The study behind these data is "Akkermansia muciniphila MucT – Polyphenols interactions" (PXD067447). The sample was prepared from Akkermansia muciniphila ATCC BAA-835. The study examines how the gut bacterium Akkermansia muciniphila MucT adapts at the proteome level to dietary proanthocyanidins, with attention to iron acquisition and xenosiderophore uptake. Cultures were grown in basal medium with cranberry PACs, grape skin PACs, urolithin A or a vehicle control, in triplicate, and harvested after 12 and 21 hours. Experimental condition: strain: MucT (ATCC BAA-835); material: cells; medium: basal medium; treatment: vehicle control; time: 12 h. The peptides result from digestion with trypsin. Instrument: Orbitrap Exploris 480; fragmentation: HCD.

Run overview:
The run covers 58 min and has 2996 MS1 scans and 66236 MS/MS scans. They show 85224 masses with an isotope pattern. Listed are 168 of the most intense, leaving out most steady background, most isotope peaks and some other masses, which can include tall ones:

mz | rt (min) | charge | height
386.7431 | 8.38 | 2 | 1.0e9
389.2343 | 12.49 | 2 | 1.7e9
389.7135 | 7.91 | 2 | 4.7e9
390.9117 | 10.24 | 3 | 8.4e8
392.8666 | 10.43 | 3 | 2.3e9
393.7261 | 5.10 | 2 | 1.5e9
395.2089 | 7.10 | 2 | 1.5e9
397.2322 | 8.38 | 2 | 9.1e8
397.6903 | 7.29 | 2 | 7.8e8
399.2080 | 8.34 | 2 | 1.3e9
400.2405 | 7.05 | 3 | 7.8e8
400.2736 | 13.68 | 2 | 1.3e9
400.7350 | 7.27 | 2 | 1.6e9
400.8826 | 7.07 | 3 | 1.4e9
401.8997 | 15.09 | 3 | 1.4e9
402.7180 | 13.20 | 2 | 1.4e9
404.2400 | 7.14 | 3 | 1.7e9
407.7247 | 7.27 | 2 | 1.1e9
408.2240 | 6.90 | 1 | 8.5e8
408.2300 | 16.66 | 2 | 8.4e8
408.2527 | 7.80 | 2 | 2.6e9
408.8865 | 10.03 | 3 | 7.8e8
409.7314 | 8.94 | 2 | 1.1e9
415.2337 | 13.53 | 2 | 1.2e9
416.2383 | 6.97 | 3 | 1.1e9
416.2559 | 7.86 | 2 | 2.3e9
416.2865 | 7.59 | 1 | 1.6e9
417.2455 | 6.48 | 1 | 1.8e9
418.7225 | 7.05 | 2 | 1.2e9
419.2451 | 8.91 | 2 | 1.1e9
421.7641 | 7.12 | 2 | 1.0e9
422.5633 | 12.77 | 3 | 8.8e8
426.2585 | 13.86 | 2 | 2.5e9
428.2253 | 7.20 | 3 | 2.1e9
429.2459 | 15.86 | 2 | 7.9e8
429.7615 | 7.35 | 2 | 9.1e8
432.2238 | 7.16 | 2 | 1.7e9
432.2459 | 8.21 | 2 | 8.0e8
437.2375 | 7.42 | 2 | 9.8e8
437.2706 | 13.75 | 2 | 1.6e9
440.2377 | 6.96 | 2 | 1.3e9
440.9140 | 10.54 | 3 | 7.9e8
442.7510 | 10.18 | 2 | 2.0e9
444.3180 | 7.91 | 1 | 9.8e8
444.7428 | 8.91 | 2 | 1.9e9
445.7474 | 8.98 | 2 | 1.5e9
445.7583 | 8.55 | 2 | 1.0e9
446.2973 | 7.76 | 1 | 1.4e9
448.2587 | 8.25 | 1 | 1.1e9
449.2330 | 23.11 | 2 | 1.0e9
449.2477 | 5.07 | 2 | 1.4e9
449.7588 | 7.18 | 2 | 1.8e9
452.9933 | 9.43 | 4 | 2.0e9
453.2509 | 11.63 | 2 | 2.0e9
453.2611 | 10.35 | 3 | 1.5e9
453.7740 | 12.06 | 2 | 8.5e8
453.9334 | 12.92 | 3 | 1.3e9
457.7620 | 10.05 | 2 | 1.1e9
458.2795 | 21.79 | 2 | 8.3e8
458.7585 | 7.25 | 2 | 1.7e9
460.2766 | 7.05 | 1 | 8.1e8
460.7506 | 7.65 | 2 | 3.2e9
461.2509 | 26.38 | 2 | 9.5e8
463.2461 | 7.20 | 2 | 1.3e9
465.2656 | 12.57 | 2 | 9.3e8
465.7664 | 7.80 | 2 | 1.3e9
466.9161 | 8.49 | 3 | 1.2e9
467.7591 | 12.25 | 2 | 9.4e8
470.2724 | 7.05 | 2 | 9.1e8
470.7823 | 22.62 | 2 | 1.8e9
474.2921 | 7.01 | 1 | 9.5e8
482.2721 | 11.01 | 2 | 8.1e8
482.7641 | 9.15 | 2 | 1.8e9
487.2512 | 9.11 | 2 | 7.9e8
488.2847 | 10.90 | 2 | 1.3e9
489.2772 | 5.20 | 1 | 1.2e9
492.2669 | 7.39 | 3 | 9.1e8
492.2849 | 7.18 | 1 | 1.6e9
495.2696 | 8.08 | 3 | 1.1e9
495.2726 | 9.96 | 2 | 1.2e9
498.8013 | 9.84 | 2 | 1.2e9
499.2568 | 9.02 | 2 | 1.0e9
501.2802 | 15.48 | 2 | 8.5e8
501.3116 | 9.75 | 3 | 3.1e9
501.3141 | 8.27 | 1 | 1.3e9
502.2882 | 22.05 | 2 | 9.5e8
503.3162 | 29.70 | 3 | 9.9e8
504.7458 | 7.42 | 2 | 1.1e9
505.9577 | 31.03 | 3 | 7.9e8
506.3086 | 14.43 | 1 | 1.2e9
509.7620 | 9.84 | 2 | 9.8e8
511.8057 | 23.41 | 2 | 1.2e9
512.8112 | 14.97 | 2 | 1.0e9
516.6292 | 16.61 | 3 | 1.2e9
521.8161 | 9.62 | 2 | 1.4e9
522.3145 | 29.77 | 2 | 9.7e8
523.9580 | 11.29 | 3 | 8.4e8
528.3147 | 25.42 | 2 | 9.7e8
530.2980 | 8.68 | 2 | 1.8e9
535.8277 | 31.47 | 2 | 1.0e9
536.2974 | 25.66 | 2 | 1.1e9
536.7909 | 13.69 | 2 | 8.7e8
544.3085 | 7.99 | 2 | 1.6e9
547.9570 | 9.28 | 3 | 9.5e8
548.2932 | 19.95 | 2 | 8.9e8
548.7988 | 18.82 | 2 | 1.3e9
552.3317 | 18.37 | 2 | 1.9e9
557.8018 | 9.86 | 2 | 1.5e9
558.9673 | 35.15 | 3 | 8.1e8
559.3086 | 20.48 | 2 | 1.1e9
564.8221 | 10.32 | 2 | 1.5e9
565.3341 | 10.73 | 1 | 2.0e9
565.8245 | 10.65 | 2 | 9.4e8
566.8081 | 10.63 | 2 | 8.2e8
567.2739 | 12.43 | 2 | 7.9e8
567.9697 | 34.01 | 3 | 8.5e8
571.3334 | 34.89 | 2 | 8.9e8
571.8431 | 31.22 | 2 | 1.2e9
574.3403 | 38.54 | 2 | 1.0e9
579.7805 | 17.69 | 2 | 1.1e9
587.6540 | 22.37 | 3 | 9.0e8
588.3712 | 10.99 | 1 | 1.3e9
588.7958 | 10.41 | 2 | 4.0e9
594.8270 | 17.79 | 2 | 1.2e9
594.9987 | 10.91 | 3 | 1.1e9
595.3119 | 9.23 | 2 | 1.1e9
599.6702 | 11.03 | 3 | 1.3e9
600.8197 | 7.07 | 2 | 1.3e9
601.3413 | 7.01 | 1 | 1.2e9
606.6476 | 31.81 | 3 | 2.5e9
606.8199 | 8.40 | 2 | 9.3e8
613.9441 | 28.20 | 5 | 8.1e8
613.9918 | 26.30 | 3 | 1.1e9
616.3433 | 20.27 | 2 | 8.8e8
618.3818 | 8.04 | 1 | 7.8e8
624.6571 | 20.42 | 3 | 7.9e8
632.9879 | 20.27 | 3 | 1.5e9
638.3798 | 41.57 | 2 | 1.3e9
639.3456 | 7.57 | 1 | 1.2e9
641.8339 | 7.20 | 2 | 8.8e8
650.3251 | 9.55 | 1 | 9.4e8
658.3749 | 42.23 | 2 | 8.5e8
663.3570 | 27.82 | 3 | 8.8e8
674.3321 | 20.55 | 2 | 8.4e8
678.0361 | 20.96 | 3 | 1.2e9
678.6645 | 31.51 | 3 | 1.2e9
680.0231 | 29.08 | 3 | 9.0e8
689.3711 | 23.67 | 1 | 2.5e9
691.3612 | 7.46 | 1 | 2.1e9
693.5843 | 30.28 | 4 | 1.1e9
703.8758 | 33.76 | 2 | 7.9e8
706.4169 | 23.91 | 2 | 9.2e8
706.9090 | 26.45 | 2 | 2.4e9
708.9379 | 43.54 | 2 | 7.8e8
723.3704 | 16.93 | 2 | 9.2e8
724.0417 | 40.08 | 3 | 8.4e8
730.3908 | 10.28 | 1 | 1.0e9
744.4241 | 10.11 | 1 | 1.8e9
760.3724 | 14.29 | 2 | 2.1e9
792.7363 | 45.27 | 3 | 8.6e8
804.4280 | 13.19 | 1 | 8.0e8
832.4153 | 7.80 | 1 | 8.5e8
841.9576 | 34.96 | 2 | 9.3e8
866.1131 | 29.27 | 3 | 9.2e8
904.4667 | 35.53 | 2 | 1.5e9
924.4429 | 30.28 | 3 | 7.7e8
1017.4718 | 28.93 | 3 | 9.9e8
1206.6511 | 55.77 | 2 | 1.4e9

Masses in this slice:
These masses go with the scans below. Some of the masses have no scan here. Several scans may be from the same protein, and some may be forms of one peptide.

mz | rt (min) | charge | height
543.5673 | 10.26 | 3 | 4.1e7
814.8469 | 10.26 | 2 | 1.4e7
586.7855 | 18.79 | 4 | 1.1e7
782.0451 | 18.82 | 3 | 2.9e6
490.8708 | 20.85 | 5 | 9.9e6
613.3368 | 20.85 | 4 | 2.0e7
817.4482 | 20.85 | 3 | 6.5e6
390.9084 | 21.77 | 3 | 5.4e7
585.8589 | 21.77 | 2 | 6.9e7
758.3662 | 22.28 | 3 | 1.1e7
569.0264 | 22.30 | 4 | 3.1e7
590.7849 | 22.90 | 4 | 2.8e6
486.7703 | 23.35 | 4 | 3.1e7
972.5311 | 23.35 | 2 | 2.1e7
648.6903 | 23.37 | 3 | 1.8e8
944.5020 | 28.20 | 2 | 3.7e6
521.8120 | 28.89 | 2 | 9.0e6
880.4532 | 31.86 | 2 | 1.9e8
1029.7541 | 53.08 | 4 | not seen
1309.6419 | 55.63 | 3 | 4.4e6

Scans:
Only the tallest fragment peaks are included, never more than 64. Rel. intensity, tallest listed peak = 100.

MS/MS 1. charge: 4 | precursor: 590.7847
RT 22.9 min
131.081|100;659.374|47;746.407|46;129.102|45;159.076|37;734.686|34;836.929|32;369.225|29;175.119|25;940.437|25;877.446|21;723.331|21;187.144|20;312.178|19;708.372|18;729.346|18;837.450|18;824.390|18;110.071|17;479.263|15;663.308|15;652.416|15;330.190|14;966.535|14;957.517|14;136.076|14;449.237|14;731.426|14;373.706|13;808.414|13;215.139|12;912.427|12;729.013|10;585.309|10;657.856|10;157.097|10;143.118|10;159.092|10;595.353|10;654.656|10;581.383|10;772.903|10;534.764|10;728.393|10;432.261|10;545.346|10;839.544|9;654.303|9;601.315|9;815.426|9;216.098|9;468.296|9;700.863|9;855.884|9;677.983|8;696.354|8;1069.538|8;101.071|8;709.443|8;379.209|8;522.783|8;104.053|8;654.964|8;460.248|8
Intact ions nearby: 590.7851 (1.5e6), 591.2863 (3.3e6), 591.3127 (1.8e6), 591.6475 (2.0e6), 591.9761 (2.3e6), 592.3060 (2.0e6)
Fragment assignments:
y1: 175.119
y2: 312.178
y3: 449.237
y5: 659.374
y5^2: 330.190
y6: 746.407
y6^2: 373.706
y7: 877.446
y13^2: 855.884
y14^2: 912.427
y15^3: 654.303
y16^3: 677.983
y18^3: 734.686
b2: 159.076
b3: 216.098
b19^3: 729.346
y6-H2O: 728.393
a2: 131.081
int. LT-CO: 187.144
int. LT: 215.139
int. GLAH: 379.209
Q immonium: 101.071
M immonium: 104.053
H immonium: 110.071
Y immonium: 136.076
Suggested sequence: SAGLAHLTH(ox)YC(pam)NQMSPLHHR
Posterior probability: 55%
Next best: SAGLAHLTHYC(pam)NQM(ox)SPLHHR (confidence 15%)
From: N-acetylglucosamine-6-phosphate deacetylase (Amuc_0948, B2UQP5), if the peptide is right

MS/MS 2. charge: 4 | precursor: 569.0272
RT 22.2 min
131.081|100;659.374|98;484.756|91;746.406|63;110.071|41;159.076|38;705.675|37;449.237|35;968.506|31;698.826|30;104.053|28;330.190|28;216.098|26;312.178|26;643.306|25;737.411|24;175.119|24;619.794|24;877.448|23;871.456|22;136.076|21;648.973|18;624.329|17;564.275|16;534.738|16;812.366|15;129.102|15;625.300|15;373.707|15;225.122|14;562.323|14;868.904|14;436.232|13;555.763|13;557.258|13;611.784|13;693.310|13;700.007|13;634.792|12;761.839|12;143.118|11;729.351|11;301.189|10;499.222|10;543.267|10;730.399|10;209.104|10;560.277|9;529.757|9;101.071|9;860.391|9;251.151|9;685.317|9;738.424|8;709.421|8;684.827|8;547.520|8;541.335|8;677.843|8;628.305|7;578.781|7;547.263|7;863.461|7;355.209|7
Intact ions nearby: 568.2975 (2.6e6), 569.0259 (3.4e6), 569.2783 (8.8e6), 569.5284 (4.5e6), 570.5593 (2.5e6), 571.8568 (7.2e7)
Fragment assignments:
y1: 175.119
y2: 312.178
y3: 449.237
y3^2: 225.122
y4: 562.323
y5: 659.374
y5^2: 330.190
y6: 746.406
y6^2: 373.707
y7: 877.448
y9^2: 560.277
y10^2: 611.784
y11^2: 693.310
y12^2: 761.839
y13^2: 812.366
y14^2: 868.904
y15^3: 625.300
y16^3: 648.973
y18^3: 705.675
y19^3: 729.351
b2: 159.076
b3: 216.098
b12^2: 634.792
b13^2: 698.826
y14-NH3^2: 860.391
a2: 131.081
int. AH: 209.104
int. HL: 251.151
Q immonium: 101.071
M immonium: 104.053
H immonium: 110.071
Y immonium: 136.076
Suggested sequence: SAGLAHLTHYCNQMSPLHHR
Posterior probability: 99%
Next best: none in contention
From: N-acetylglucosamine-6-phosphate deacetylase (Amuc_0948, B2UQP5)
Further peaks fit a co-eluting peptide: MNKLHIPPLDEQAAK (3+), giving b5 624.329, b6 737.411, y8 871.456, y9 968.506

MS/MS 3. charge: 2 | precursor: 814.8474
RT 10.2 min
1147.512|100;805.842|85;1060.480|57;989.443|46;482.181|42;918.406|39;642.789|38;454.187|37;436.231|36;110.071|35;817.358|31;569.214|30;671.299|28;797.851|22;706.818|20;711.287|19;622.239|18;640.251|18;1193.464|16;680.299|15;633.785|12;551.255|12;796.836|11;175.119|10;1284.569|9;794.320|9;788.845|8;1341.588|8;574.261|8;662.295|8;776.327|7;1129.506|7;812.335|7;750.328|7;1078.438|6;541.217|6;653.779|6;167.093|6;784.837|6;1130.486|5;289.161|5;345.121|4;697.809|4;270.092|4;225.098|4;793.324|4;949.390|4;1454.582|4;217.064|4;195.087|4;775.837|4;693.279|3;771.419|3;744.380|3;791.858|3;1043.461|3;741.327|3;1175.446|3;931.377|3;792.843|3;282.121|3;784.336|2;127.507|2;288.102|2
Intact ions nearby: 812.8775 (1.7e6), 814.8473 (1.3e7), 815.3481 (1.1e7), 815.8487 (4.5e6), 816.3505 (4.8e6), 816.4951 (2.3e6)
Fragment assignments:
y1: 175.119
y2: 289.161
y3: 436.231
y4: 551.255
y5: 680.299
y6: 817.358
y7: 918.406
y8: 989.443
y9: 1060.480
y10: 1147.512
y10^2: 574.261
y11: 1284.569
y11^2: 642.789
y12: 1341.588
y12^2: 671.299
y13^2: 706.818
y14^2: 750.328
b2: 217.064
b3: 288.102
b4: 345.121
b5: 482.181
b6: 569.214
b7: 640.251
b8: 711.287
b9: 812.335
b10: 949.390
b11: 1078.438
b12: 1193.464
b14: 1454.582
y5-H2O: 662.295
y9-NH3: 1043.461
y10-H2O: 1129.506
y10-NH3: 1130.486
y11-H2O^2: 633.785
y13-H2O^2: 697.809
y14-H2O^2: 741.327
b3-H2O: 270.092
b7-H2O: 622.239
b8-H2O: 693.279
b9-H2O: 794.320
b10-H2O: 931.377
b12-H2O: 1175.446
a5: 454.187
a6: 541.217
a9: 784.336
prec-H2O^2: 805.842
int. GH-CO: 167.093
int. GH: 195.087
int. HS: 225.098
int. GHS: 282.121
H immonium: 110.071
Suggested sequence: (+26)-CSAGHSAATHEDFNR
Posterior probability: 90%
Next best: none in contention
From: N-acetylglucosamine-6-phosphate deacetylase (Amuc_0948, B2UQP5)

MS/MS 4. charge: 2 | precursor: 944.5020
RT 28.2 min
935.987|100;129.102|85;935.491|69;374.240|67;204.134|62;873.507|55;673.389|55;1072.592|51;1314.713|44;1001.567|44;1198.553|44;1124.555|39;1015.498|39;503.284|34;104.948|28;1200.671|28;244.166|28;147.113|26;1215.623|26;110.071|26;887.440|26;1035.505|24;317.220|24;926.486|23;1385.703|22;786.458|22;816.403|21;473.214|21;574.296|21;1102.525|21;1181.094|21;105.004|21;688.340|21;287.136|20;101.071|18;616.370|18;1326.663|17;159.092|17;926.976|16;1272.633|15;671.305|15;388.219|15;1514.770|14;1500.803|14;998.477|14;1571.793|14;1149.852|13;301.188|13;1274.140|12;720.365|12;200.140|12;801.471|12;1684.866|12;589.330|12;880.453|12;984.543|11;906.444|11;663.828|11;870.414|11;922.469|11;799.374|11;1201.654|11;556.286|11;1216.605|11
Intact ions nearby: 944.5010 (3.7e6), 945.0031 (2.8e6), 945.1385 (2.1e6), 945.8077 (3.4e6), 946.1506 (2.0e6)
Fragment assignments:
y1: 147.113
y2: 204.134
y3: 317.220
y4: 374.240
y5: 503.284
y6: 616.370
y7: 673.389
y9: 873.507
y10: 1001.567
y11: 1072.592
y12: 1200.671
y13: 1314.713
y14: 1500.803
y17^2: 880.453
b2: 200.140
b3: 301.188
b4: 388.219
b5: 574.296
b6: 688.340
b7: 816.403
b8: 887.440
b9: 1015.498
b10: 1102.525
b11: 1215.623
b12: 1272.633
b13: 1385.703
b14: 1514.770
b15: 1571.793
b16: 1684.866
y1-H2O: 129.102
y10-NH3: 984.543
b5-H2O: 556.286
b7-NH3: 799.374
b8-NH3: 870.414
b9-NH3: 998.477
prec-H2O^2: 935.491
prec-NH3^2: 935.987
int. AQS: 287.136
Q immonium: 101.071
W immonium: 159.092
Suggested sequence: KATSWNQAQSLGLEGLGK
Posterior probability: 99%
Next best: none in contention
From: N-acetylglucosamine-6-phosphate deacetylase (Amuc_0948, B2UQP5)

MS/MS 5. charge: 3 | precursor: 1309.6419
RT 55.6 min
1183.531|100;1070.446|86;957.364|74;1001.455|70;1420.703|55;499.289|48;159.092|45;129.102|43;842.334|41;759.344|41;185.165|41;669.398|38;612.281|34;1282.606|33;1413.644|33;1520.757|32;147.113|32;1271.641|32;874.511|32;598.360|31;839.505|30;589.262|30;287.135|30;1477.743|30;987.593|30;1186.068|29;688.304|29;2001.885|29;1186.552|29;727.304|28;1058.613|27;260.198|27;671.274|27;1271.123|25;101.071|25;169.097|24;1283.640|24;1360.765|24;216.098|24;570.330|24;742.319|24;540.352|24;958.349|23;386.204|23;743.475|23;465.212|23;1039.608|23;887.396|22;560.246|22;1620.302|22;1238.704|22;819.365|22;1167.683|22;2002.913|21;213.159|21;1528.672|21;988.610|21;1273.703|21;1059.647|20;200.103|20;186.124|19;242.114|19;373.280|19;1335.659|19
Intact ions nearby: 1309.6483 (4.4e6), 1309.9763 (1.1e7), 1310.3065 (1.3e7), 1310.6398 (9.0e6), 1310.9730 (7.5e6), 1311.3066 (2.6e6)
Fragment assignments:
y1: 147.113
y4: 465.212
y5: 612.281
y6: 727.304
y7: 842.334
y8: 957.364
y9: 1070.446
y10: 1183.531
y11: 1282.606
y12: 1413.644
y13: 1528.672
y18: 2001.885
y18^2: 1001.455
y22^2: 1186.068
y24^2: 1271.123
y25^2: 1335.659
y27^2: 1420.703
y29^2: 1520.757
y31^2: 1620.302
b5: 560.246
b6: 688.304
b7: 759.344
b8: 887.396
y1-H2O: 129.102
b3-H2O: 242.114
b6-NH3: 671.274
b7-NH3: 742.319
int. AP: 169.097
int. VL-CO: 185.165
int. GK: 186.124
int. QA: 200.103
int. VL: 213.159
int. QS: 216.098
int. AQS: 287.135
int. QSLG: 386.204
int. PGFTAD: 589.262
Q immonium: 101.071
W immonium: 159.092
Suggested sequence: ATSWNQAQSLGLEGLGKIAPGFTADMVLLDDDFNTCK
Posterior probability: 99%
Next best: none in contention
From: N-acetylglucosamine-6-phosphate deacetylase (Amuc_0948, B2UQP5)

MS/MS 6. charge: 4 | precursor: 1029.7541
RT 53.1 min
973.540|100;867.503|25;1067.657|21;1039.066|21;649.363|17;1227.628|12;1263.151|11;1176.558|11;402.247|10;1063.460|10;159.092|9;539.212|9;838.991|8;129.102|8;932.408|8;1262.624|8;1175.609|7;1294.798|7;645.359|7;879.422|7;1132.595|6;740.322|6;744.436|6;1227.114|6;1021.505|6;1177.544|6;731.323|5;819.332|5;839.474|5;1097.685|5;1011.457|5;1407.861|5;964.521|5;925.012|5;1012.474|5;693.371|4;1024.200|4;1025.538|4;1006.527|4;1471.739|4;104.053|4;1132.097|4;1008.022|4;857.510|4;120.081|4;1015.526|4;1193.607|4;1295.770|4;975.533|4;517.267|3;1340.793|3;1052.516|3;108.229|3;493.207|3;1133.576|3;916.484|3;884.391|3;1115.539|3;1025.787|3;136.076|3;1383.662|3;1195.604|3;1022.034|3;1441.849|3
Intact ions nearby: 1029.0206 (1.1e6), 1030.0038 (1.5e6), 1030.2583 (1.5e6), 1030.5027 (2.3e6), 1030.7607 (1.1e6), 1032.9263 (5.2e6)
Fragment assignments:
y4: 402.247
y5: 517.267
y6: 645.359
y7: 744.436
y8: 857.510
y10: 1067.657
y13: 1294.798
y14: 1407.861
y17^2: 838.991
y18^2: 867.503
y19^2: 925.012
y20^2: 973.540
y20^3: 649.363
y21^2: 1039.066
y22^2: 1132.097
y23^2: 1175.609
y24^2: 1227.114
y25^2: 1262.624
b7: 819.332
b8: 932.408
b9: 1063.460
b10: 1176.558
b13^2: 740.322
y19-NH3^2: 916.484
y20-H2O^2: 964.521
b13-H2O^2: 731.323
b18-H2O^2: 1011.457
int. PDGPGD: 539.212
M immonium: 104.053
W immonium: 159.092
y22^2 13C: 1132.595
Suggested sequence: NKDSDQMLMITDSLACSWMPDGPGDLGGLPIIVKDGVAR
Posterior probability: 99%
Next best: none in contention
From: N-acetylglucosamine-6-phosphate deacetylase (Amuc_0948, B2UQP5)

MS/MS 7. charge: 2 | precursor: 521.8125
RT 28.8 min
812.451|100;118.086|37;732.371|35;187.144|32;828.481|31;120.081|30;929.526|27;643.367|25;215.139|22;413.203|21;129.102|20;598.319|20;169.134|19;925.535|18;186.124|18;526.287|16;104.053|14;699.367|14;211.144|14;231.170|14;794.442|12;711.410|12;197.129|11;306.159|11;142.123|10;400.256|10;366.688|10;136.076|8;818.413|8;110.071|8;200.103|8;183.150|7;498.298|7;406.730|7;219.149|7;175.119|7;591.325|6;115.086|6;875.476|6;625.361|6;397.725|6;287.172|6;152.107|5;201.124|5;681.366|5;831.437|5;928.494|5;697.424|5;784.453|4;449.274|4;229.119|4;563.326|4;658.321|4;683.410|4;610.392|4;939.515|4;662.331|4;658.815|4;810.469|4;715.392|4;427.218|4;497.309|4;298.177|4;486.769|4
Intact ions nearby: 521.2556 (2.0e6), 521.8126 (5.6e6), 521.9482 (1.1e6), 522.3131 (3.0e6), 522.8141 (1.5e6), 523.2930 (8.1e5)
Fragment assignments:
y1: 118.086
y2: 231.170
y6: 643.367
y8: 828.481
y9: 929.526
b2: 215.139
b4: 400.256
b5: 497.309
b6: 610.392
b7: 697.424
b8: 812.451
b8^2: 406.730
b9: 925.535
y6-H2O: 625.361
y8-H2O: 810.469
b2-H2O: 197.129
b8-H2O: 794.442
b8-H2O^2: 397.725
a2: 187.144
a8: 784.453
int. PL-CO: 183.150
int. GK: 186.124
int. LS: 201.124
int. PL: 211.144
int. DL: 229.119
int. TGK: 287.172
int. PLS: 298.177
int. PLSD: 413.203
int. PLSDL: 526.287
Suggested sequence: LTGKPLSDLV
Posterior probability: 99%
Next best: none in contention
From: N-acetylglucosamine-6-phosphate deacetylase (Amuc_0948, B2UQP5)

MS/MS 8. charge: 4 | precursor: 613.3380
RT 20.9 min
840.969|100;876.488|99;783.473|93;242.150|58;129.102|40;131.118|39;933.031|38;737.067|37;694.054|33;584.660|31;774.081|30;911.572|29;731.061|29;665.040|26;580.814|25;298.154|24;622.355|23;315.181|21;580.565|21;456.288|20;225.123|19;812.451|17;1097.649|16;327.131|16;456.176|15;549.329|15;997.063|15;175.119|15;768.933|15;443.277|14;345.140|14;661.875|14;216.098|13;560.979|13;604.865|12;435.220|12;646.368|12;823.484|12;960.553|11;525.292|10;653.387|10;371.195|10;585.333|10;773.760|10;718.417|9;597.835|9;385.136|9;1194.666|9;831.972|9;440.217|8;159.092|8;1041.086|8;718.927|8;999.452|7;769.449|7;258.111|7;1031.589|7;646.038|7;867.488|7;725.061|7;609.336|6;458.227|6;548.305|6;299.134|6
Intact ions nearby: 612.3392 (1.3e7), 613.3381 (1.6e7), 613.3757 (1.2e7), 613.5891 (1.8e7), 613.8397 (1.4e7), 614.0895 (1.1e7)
Fragment assignments:
y1: 175.119
y4: 525.292
y5: 653.387
y7: 823.484
y8: 960.553
y9: 1031.589
y10: 1194.666
y10^2: 597.835
y11^2: 661.875
y12^2: 718.417
y13^2: 768.933
y14^2: 812.451
y15^2: 840.969
y15^3: 560.979
y16^2: 876.488
y16^3: 584.660
y17^2: 933.031
y17^3: 622.355
y18^3: 646.038
y19^2: 997.063
y19^3: 665.040
y20^3: 694.054
y21^3: 737.067
b2: 242.150
b3: 371.195
b4: 458.227
y15-H2O^2: 831.972
y16-H2O^2: 867.488
b2-NH3: 225.123
b4-H2O: 440.217
int. SGA: 216.098
int. QE: 258.111
int. QES-H2O: 327.131
int. QES: 345.140
y18^3 13C: 646.368
Suggested sequence: LQESGALAGSTLKYAHGLKNVHR
Posterior probability: 99%
Next best: none in contention
From: N-acetylglucosamine-6-phosphate deacetylase (Amuc_0948, B2UQP5)
Further peaks fit a co-eluting peptide: KWKPELGVIR (2+), giving b2 315.181, b3 443.277, y7 783.473, y8 911.572, y9 1097.649

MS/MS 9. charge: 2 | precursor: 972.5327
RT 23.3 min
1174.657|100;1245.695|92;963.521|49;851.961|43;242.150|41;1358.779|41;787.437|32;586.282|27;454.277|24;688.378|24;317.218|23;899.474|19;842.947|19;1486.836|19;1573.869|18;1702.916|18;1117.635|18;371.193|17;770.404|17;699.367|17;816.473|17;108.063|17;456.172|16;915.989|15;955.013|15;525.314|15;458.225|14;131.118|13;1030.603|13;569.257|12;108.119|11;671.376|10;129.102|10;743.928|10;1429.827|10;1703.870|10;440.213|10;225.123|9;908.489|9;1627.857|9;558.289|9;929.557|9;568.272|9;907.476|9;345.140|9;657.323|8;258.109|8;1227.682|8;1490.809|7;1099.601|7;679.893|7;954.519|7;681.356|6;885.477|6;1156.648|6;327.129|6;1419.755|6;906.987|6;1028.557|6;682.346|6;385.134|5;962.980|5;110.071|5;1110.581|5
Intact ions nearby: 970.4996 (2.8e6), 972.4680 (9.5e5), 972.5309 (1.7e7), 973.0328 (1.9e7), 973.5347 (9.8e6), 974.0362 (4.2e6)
Against scan 8, the neutral mass is about 506.27 Da lighter. Shared peaks include scan 8's b2, b3 and b4. Shifted by that mass, divided by the ion's charge: scan 8's y7 to 317.218 (y3 here), y8 to 454.277 (y4 here), y9 to 525.314 (y5 here), y10 to 688.378 (y6 here), y17^2 to 679.893 (y13^2 here).
Fragment assignments:
y3: 317.218
y4: 454.277
y5: 525.314
y6: 688.378
y7: 816.473
y8: 929.557
y9: 1030.603
y10: 1117.635
y11: 1174.657
y12: 1245.695
y13: 1358.779
y13^2: 679.893
y14: 1429.827
y15: 1486.836
y15^2: 743.928
y16: 1573.869
y16^2: 787.437
y17: 1702.916
y17^2: 851.961
y18^2: 915.989
b2: 242.150
b3: 371.193
b4: 458.225
b6: 586.282
b7: 699.367
b8: 770.404
b14: 1419.755
b16: 1627.857
b18^2: 899.474
y1-H2O: 129.102
y11-H2O: 1156.648
y12-H2O: 1227.682
y13-NH3^2: 671.376
y18-H2O^2: 906.987
y18-NH3^2: 907.476
b2-NH3: 225.123
b4-H2O: 440.213
b6-H2O: 568.272
b6-NH3: 569.257
b7-H2O: 681.356
b7-NH3: 682.346
b12-H2O: 1110.581
a6: 558.289
prec-H2O^2: 963.521
int. QE: 258.109
int. QES-H2O: 327.129
int. QES: 345.140
H immonium: 110.071
Suggested sequence: LQESGALAGSTLKYAHGLK
Posterior probability: 99%
Next best: none in contention
From: N-acetylglucosamine-6-phosphate deacetylase (Amuc_0948, B2UQP5)

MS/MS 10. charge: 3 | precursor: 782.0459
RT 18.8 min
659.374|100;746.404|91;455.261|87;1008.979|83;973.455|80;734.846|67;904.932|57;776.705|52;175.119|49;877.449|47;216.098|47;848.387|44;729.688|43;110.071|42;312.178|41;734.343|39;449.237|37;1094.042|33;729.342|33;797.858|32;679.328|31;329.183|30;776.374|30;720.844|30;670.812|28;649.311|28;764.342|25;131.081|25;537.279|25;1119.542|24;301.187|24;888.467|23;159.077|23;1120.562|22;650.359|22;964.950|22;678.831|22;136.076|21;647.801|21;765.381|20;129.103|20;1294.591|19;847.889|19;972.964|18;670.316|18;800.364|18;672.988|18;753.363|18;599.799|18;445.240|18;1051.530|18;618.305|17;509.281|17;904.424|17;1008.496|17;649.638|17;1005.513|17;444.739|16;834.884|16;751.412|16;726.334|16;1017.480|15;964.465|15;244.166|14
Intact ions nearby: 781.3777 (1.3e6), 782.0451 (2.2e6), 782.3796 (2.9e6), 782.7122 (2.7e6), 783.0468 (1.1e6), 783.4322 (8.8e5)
Compared with scan 2, this peptide measures about 71.04 Da heavier. The peaks in common include scan 2's b2, b3, y1, y2, y3, y5, y6 and y7. Moved by the same mass, divided by the ion's charge: scan 2's b12^2 to 670.316, b13^2 to 734.343, y13^2 to 847.889, y14^2 to 904.424.
Fragment assignments:
y1: 175.119
y2: 312.178
y3: 449.237
y5: 659.374
y6: 746.404
y7: 877.449
y8: 1005.513
y9: 1119.542
y13^2: 847.889
y14^2: 904.424
y15^2: 972.964
b2: 159.077
b3: 216.098
b4: 329.183
b6: 537.279
b7: 650.359
b8: 751.412
b9: 888.467
b9^2: 444.739
b10: 1051.530
b12^2: 670.316
b13^2: 734.343
a2: 131.081
a4: 301.187
a6: 509.281
prec-NH3^3: 776.374
H immonium: 110.071
Y immonium: 136.076
b9^2 13C: 445.240
b12^2 13C: 670.812
b13^2 13C: 734.846
prec-NH3^3 13C: 776.705
Suggested sequence: SAGLAHLTHYC(pam)NQMSPLHHR
Posterior probability: 90%
Next best: none in contention
From: N-acetylglucosamine-6-phosphate deacetylase (Amuc_0948, B2UQP5)

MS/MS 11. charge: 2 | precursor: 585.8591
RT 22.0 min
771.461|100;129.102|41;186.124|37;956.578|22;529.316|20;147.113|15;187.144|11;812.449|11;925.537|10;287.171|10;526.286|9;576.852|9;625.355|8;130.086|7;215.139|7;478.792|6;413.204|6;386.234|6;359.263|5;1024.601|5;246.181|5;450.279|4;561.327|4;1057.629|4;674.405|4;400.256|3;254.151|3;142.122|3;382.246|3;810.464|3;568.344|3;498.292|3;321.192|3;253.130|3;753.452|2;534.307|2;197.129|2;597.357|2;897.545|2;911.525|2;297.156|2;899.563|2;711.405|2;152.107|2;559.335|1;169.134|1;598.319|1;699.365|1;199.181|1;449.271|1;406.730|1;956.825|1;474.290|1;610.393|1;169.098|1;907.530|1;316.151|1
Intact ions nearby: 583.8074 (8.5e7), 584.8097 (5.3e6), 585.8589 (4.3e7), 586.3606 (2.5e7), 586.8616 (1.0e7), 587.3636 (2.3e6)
Compared with scan 7, this peptide measures about 128.09 Da heavier. Recurring here: scan 7's b2, b4, b6, b8, b8^2 and b9. Shifted by that mass: that scan's y1 to 246.181 (y2 here), y2 to 359.263 (y3 here), y6 to 771.461 (y7 here), y8 to 956.578 (y9 here), y9 to 1057.629 (y10 here).
Fragment assignments:
y1: 147.113
y2: 246.181
y3: 359.263
y4: 474.290
y5: 561.327
y6: 674.405
y7: 771.461
y7^2: 386.234
y8: 899.563
y8^2: 450.279
y9: 956.578
y9^2: 478.792
y10: 1057.629
y10^2: 529.316
b2: 215.139
b4: 400.256
b6: 610.393
b8: 812.449
b8^2: 406.730
b9: 925.537
b10: 1024.601
y1-H2O: 129.102
y1-NH3: 130.086
y7-H2O: 753.452
b2-H2O: 197.129
b3-H2O: 254.151
b4-H2O: 382.246
b9-H2O: 907.530
a2: 187.144
a9: 897.545
prec-H2O^2: 576.852
int. GK: 186.124
int. TGK: 287.171
int. LSD: 316.151
int. PLSD: 413.204
int. PLSDL: 526.286
int. PLSDLV: 625.355
Suggested sequence: LTGKPLSDLVK
Posterior probability: 99%
Next best: none in contention
From: N-acetylglucosamine-6-phosphate deacetylase (Amuc_0948, B2UQP5)

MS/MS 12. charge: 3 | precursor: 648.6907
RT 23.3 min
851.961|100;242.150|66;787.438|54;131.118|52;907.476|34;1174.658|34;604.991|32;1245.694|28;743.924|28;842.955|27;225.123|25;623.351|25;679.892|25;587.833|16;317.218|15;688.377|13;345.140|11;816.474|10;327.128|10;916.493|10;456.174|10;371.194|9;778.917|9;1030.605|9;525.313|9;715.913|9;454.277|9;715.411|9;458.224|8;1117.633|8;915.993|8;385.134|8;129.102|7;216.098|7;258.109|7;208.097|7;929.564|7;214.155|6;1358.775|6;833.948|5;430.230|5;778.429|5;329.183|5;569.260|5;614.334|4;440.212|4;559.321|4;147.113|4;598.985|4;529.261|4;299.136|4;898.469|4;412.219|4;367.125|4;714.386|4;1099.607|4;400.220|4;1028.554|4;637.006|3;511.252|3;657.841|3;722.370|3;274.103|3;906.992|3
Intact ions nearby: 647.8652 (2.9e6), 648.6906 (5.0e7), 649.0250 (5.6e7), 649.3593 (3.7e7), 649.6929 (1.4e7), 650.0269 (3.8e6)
Same neutral mass as scan 9, at another charge and at about the same time. Recurring here: that scan's y11, y12, y13, y13^2, y15^2, y16^2, y17^2 and y18^2.
Fragment assignments:
y1: 147.113
y3: 317.218
y4: 454.277
y5: 525.313
y6: 688.377
y7: 816.474
y8: 929.564
y9: 1030.605
y10: 1117.633
y10^2: 559.321
y11: 1174.658
y11^2: 587.833
y12: 1245.694
y12^2: 623.351
y13: 1358.775
y13^2: 679.892
y14^2: 715.411
y15^2: 743.924
y16^2: 787.438
y17^2: 851.961
y18^2: 915.993
b2: 242.150
b3: 371.194
b4: 458.224
y1-H2O: 129.102
y16-H2O^2: 778.429
y16-NH3^2: 778.917
y17-H2O^2: 842.955
y18-H2O^2: 906.992
y18-NH3^2: 907.476
b2-NH3: 225.123
b4-H2O: 440.212
b6-NH3: 569.260
a2: 214.155
a4: 430.230
int. SGA: 216.098
int. QE: 258.109
int. ESG: 274.103
int. QES-H2O: 327.128
int. SGAL: 329.183
int. QES: 345.140
y14^2 13C: 715.913
y18^2 13C: 916.493
Suggested sequence: LQESGALAGSTLKYAHGLK
Posterior probability: 99%
Next best: none in contention
From: N-acetylglucosamine-6-phosphate deacetylase (Amuc_0948, B2UQP5)

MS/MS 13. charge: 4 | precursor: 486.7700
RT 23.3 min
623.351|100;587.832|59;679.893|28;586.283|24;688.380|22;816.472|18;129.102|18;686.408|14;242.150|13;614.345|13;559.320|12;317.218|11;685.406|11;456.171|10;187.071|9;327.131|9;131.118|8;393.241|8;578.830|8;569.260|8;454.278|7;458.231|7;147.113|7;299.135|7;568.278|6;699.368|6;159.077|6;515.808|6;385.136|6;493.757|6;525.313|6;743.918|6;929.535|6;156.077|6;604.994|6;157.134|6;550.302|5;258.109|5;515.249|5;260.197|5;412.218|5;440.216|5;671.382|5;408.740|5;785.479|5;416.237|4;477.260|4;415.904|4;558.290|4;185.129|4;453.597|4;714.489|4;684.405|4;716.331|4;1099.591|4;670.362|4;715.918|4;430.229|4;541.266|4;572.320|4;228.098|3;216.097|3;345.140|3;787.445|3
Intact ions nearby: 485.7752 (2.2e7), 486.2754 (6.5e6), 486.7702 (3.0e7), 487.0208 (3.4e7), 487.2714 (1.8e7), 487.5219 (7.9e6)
The same neutral mass as scan 9, at another charge and at about the same time. Shared peaks include that scan's y3, y4, y5, y6, y7, y13^2, y15^2 and y16^2.
Fragment assignments:
y1: 147.113
y2: 260.197
y3: 317.218
y4: 454.278
y5: 525.313
y6: 688.380
y7: 816.472
y7^2: 408.740
y9^2: 515.808
y10^2: 559.320
y11^2: 587.832
y12^2: 623.351
y12^3: 415.904
y13^2: 679.893
y13^3: 453.597
y15^2: 743.918
y16^2: 787.445
b2: 242.150
b5: 515.249
b6: 586.283
b7: 699.368
y1-H2O: 129.102
y11-H2O^2: 578.830
y12-H2O^2: 614.345
y13-NH3^2: 671.382
b4-H2O: 440.216
b6-H2O: 568.278
b6-NH3: 569.260
a6: 558.290
int. AL-CO: 157.134
int. AL: 185.129
int. SGA: 216.097
int. QE: 258.109
int. QES-H2O: 327.131
int. QES: 345.140
y12^3 13C: 416.237
Suggested sequence: LQESGALAGSTLKYAHGLK
Posterior probability: 99%
Next best: none in contention
From: N-acetylglucosamine-6-phosphate deacetylase (Amuc_0948, B2UQP5)

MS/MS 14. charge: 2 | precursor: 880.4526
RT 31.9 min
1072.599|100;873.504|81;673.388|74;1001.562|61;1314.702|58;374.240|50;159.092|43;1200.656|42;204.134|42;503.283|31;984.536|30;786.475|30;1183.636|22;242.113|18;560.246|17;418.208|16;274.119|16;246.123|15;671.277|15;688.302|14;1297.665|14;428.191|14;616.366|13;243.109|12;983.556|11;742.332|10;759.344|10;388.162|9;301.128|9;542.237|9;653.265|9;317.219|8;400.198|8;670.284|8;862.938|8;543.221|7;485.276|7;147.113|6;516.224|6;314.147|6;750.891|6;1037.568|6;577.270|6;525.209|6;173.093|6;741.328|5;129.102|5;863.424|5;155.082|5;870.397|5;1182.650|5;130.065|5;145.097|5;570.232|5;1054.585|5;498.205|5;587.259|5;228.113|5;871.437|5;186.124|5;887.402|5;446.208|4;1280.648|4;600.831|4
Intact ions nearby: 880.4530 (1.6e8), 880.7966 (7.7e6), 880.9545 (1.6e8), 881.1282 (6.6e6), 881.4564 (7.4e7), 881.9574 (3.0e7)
Against scan 4, the neutral mass is about 128.10 Da lighter. The peaks in common include that scan's y5, y6, y7, y9, y10, y11, y12 and y13. Moved by the same mass: scan 4's b3 to 173.093 (b2 here), b5 to 446.208 (b4 here), b6 to 560.246 (b5 here), b7 to 688.302 (b6 here), b8 to 759.344 (b7 here).
Fragment assignments:
y1: 147.113
y2: 204.134
y3: 317.219
y4: 374.240
y5: 503.283
y6: 616.366
y7: 673.388
y8: 786.475
y9: 873.504
y10: 1001.562
y11: 1072.599
y12: 1200.656
y12^2: 600.831
y13: 1314.702
y14^2: 750.891
b2: 173.093
b4: 446.208
b5: 560.246
b6: 688.302
b7: 759.344
b8: 887.402
y1-H2O: 129.102
y2-H2O: 186.124
y5-H2O: 485.276
y10-H2O: 983.556
y10-NH3: 984.536
y11-H2O: 1054.585
y12-H2O: 1182.650
y12-NH3: 1183.636
y13-NH3: 1297.665
b2-H2O: 155.082
b3-H2O: 242.113
b4-H2O: 428.191
b5-H2O: 542.237
b5-NH3: 543.221
b6-NH3: 671.277
b7-H2O: 741.328
a2: 145.097
a4: 418.208
int. NQ: 243.109
int. SW-CO: 246.123
int. SW: 274.119
int. WN: 301.128
int. NQA: 314.147
int. SWN: 388.162
int. SWNQ: 516.224
W immonium: 159.092
Suggested sequence: ATSWNQAQSLGLEGLGK
Posterior probability: 99%
Next best: none in contention
From: N-acetylglucosamine-6-phosphate deacetylase (Amuc_0948, B2UQP5)

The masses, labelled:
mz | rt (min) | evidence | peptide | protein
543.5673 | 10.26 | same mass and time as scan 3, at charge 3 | (+26)-CSAGHSAATHEDFNR | N-acetylglucosamine-6-phosphate deacetylase (B2UQP5)
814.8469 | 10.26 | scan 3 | (+26)-CSAGHSAATHEDFNR | N-acetylglucosamine-6-phosphate deacetylase (B2UQP5)
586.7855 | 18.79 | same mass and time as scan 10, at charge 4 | SAGLAHLTHYC(pam)NQMSPLHHR | N-acetylglucosamine-6-phosphate deacetylase (B2UQP5)
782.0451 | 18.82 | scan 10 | SAGLAHLTHYC(pam)NQMSPLHHR | N-acetylglucosamine-6-phosphate deacetylase (B2UQP5)
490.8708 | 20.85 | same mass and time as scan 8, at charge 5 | LQESGALAGSTLKYAHGLKNVHR | N-acetylglucosamine-6-phosphate deacetylase (B2UQP5)
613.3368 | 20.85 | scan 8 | LQESGALAGSTLKYAHGLKNVHR | N-acetylglucosamine-6-phosphate deacetylase (B2UQP5)
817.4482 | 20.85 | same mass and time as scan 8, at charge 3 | LQESGALAGSTLKYAHGLKNVHR | N-acetylglucosamine-6-phosphate deacetylase (B2UQP5)
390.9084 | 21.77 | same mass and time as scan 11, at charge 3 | LTGKPLSDLVK | N-acetylglucosamine-6-phosphate deacetylase (B2UQP5)
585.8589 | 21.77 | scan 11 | LTGKPLSDLVK | N-acetylglucosamine-6-phosphate deacetylase (B2UQP5)
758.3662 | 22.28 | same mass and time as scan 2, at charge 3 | SAGLAHLTHYCNQMSPLHHR | N-acetylglucosamine-6-phosphate deacetylase (B2UQP5)
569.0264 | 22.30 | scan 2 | SAGLAHLTHYCNQMSPLHHR | N-acetylglucosamine-6-phosphate deacetylase (B2UQP5)
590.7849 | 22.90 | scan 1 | SAGLAHLTH(ox)YC(pam)NQMSPLHHR (uncertain) | N-acetylglucosamine-6-phosphate deacetylase (B2UQP5), if the peptide is right
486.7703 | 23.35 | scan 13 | LQESGALAGSTLKYAHGLK | N-acetylglucosamine-6-phosphate deacetylase (B2UQP5)
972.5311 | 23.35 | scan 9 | LQESGALAGSTLKYAHGLK | N-acetylglucosamine-6-phosphate deacetylase (B2UQP5)
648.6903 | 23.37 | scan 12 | LQESGALAGSTLKYAHGLK | N-acetylglucosamine-6-phosphate deacetylase (B2UQP5)
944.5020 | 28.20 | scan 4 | KATSWNQAQSLGLEGLGK | N-acetylglucosamine-6-phosphate deacetylase (B2UQP5)
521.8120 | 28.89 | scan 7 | LTGKPLSDLV | N-acetylglucosamine-6-phosphate deacetylase (B2UQP5)
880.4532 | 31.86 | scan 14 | ATSWNQAQSLGLEGLGK | N-acetylglucosamine-6-phosphate deacetylase (B2UQP5)
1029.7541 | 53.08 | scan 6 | NKDSDQMLMITDSLACSWMPDGPGDLGGLPIIVKDGVAR | N-acetylglucosamine-6-phosphate deacetylase (B2UQP5)
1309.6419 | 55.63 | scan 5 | ATSWNQAQSLGLEGLGKIAPGFTADMVLLDDDFNTCK | N-acetylglucosamine-6-phosphate deacetylase (B2UQP5)

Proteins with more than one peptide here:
- Scans 2, 3, 4, 5, 6, 7, 8, 9, 10, 11, 12, 13 and 14: 10 peptides of N-acetylglucosamine-6-phosphate deacetylase (Amuc_0948, B2UQP5). These scans cover residues 190-204, 207-226 and 262-371 of its 382 residues. Scan 1 may belong here too.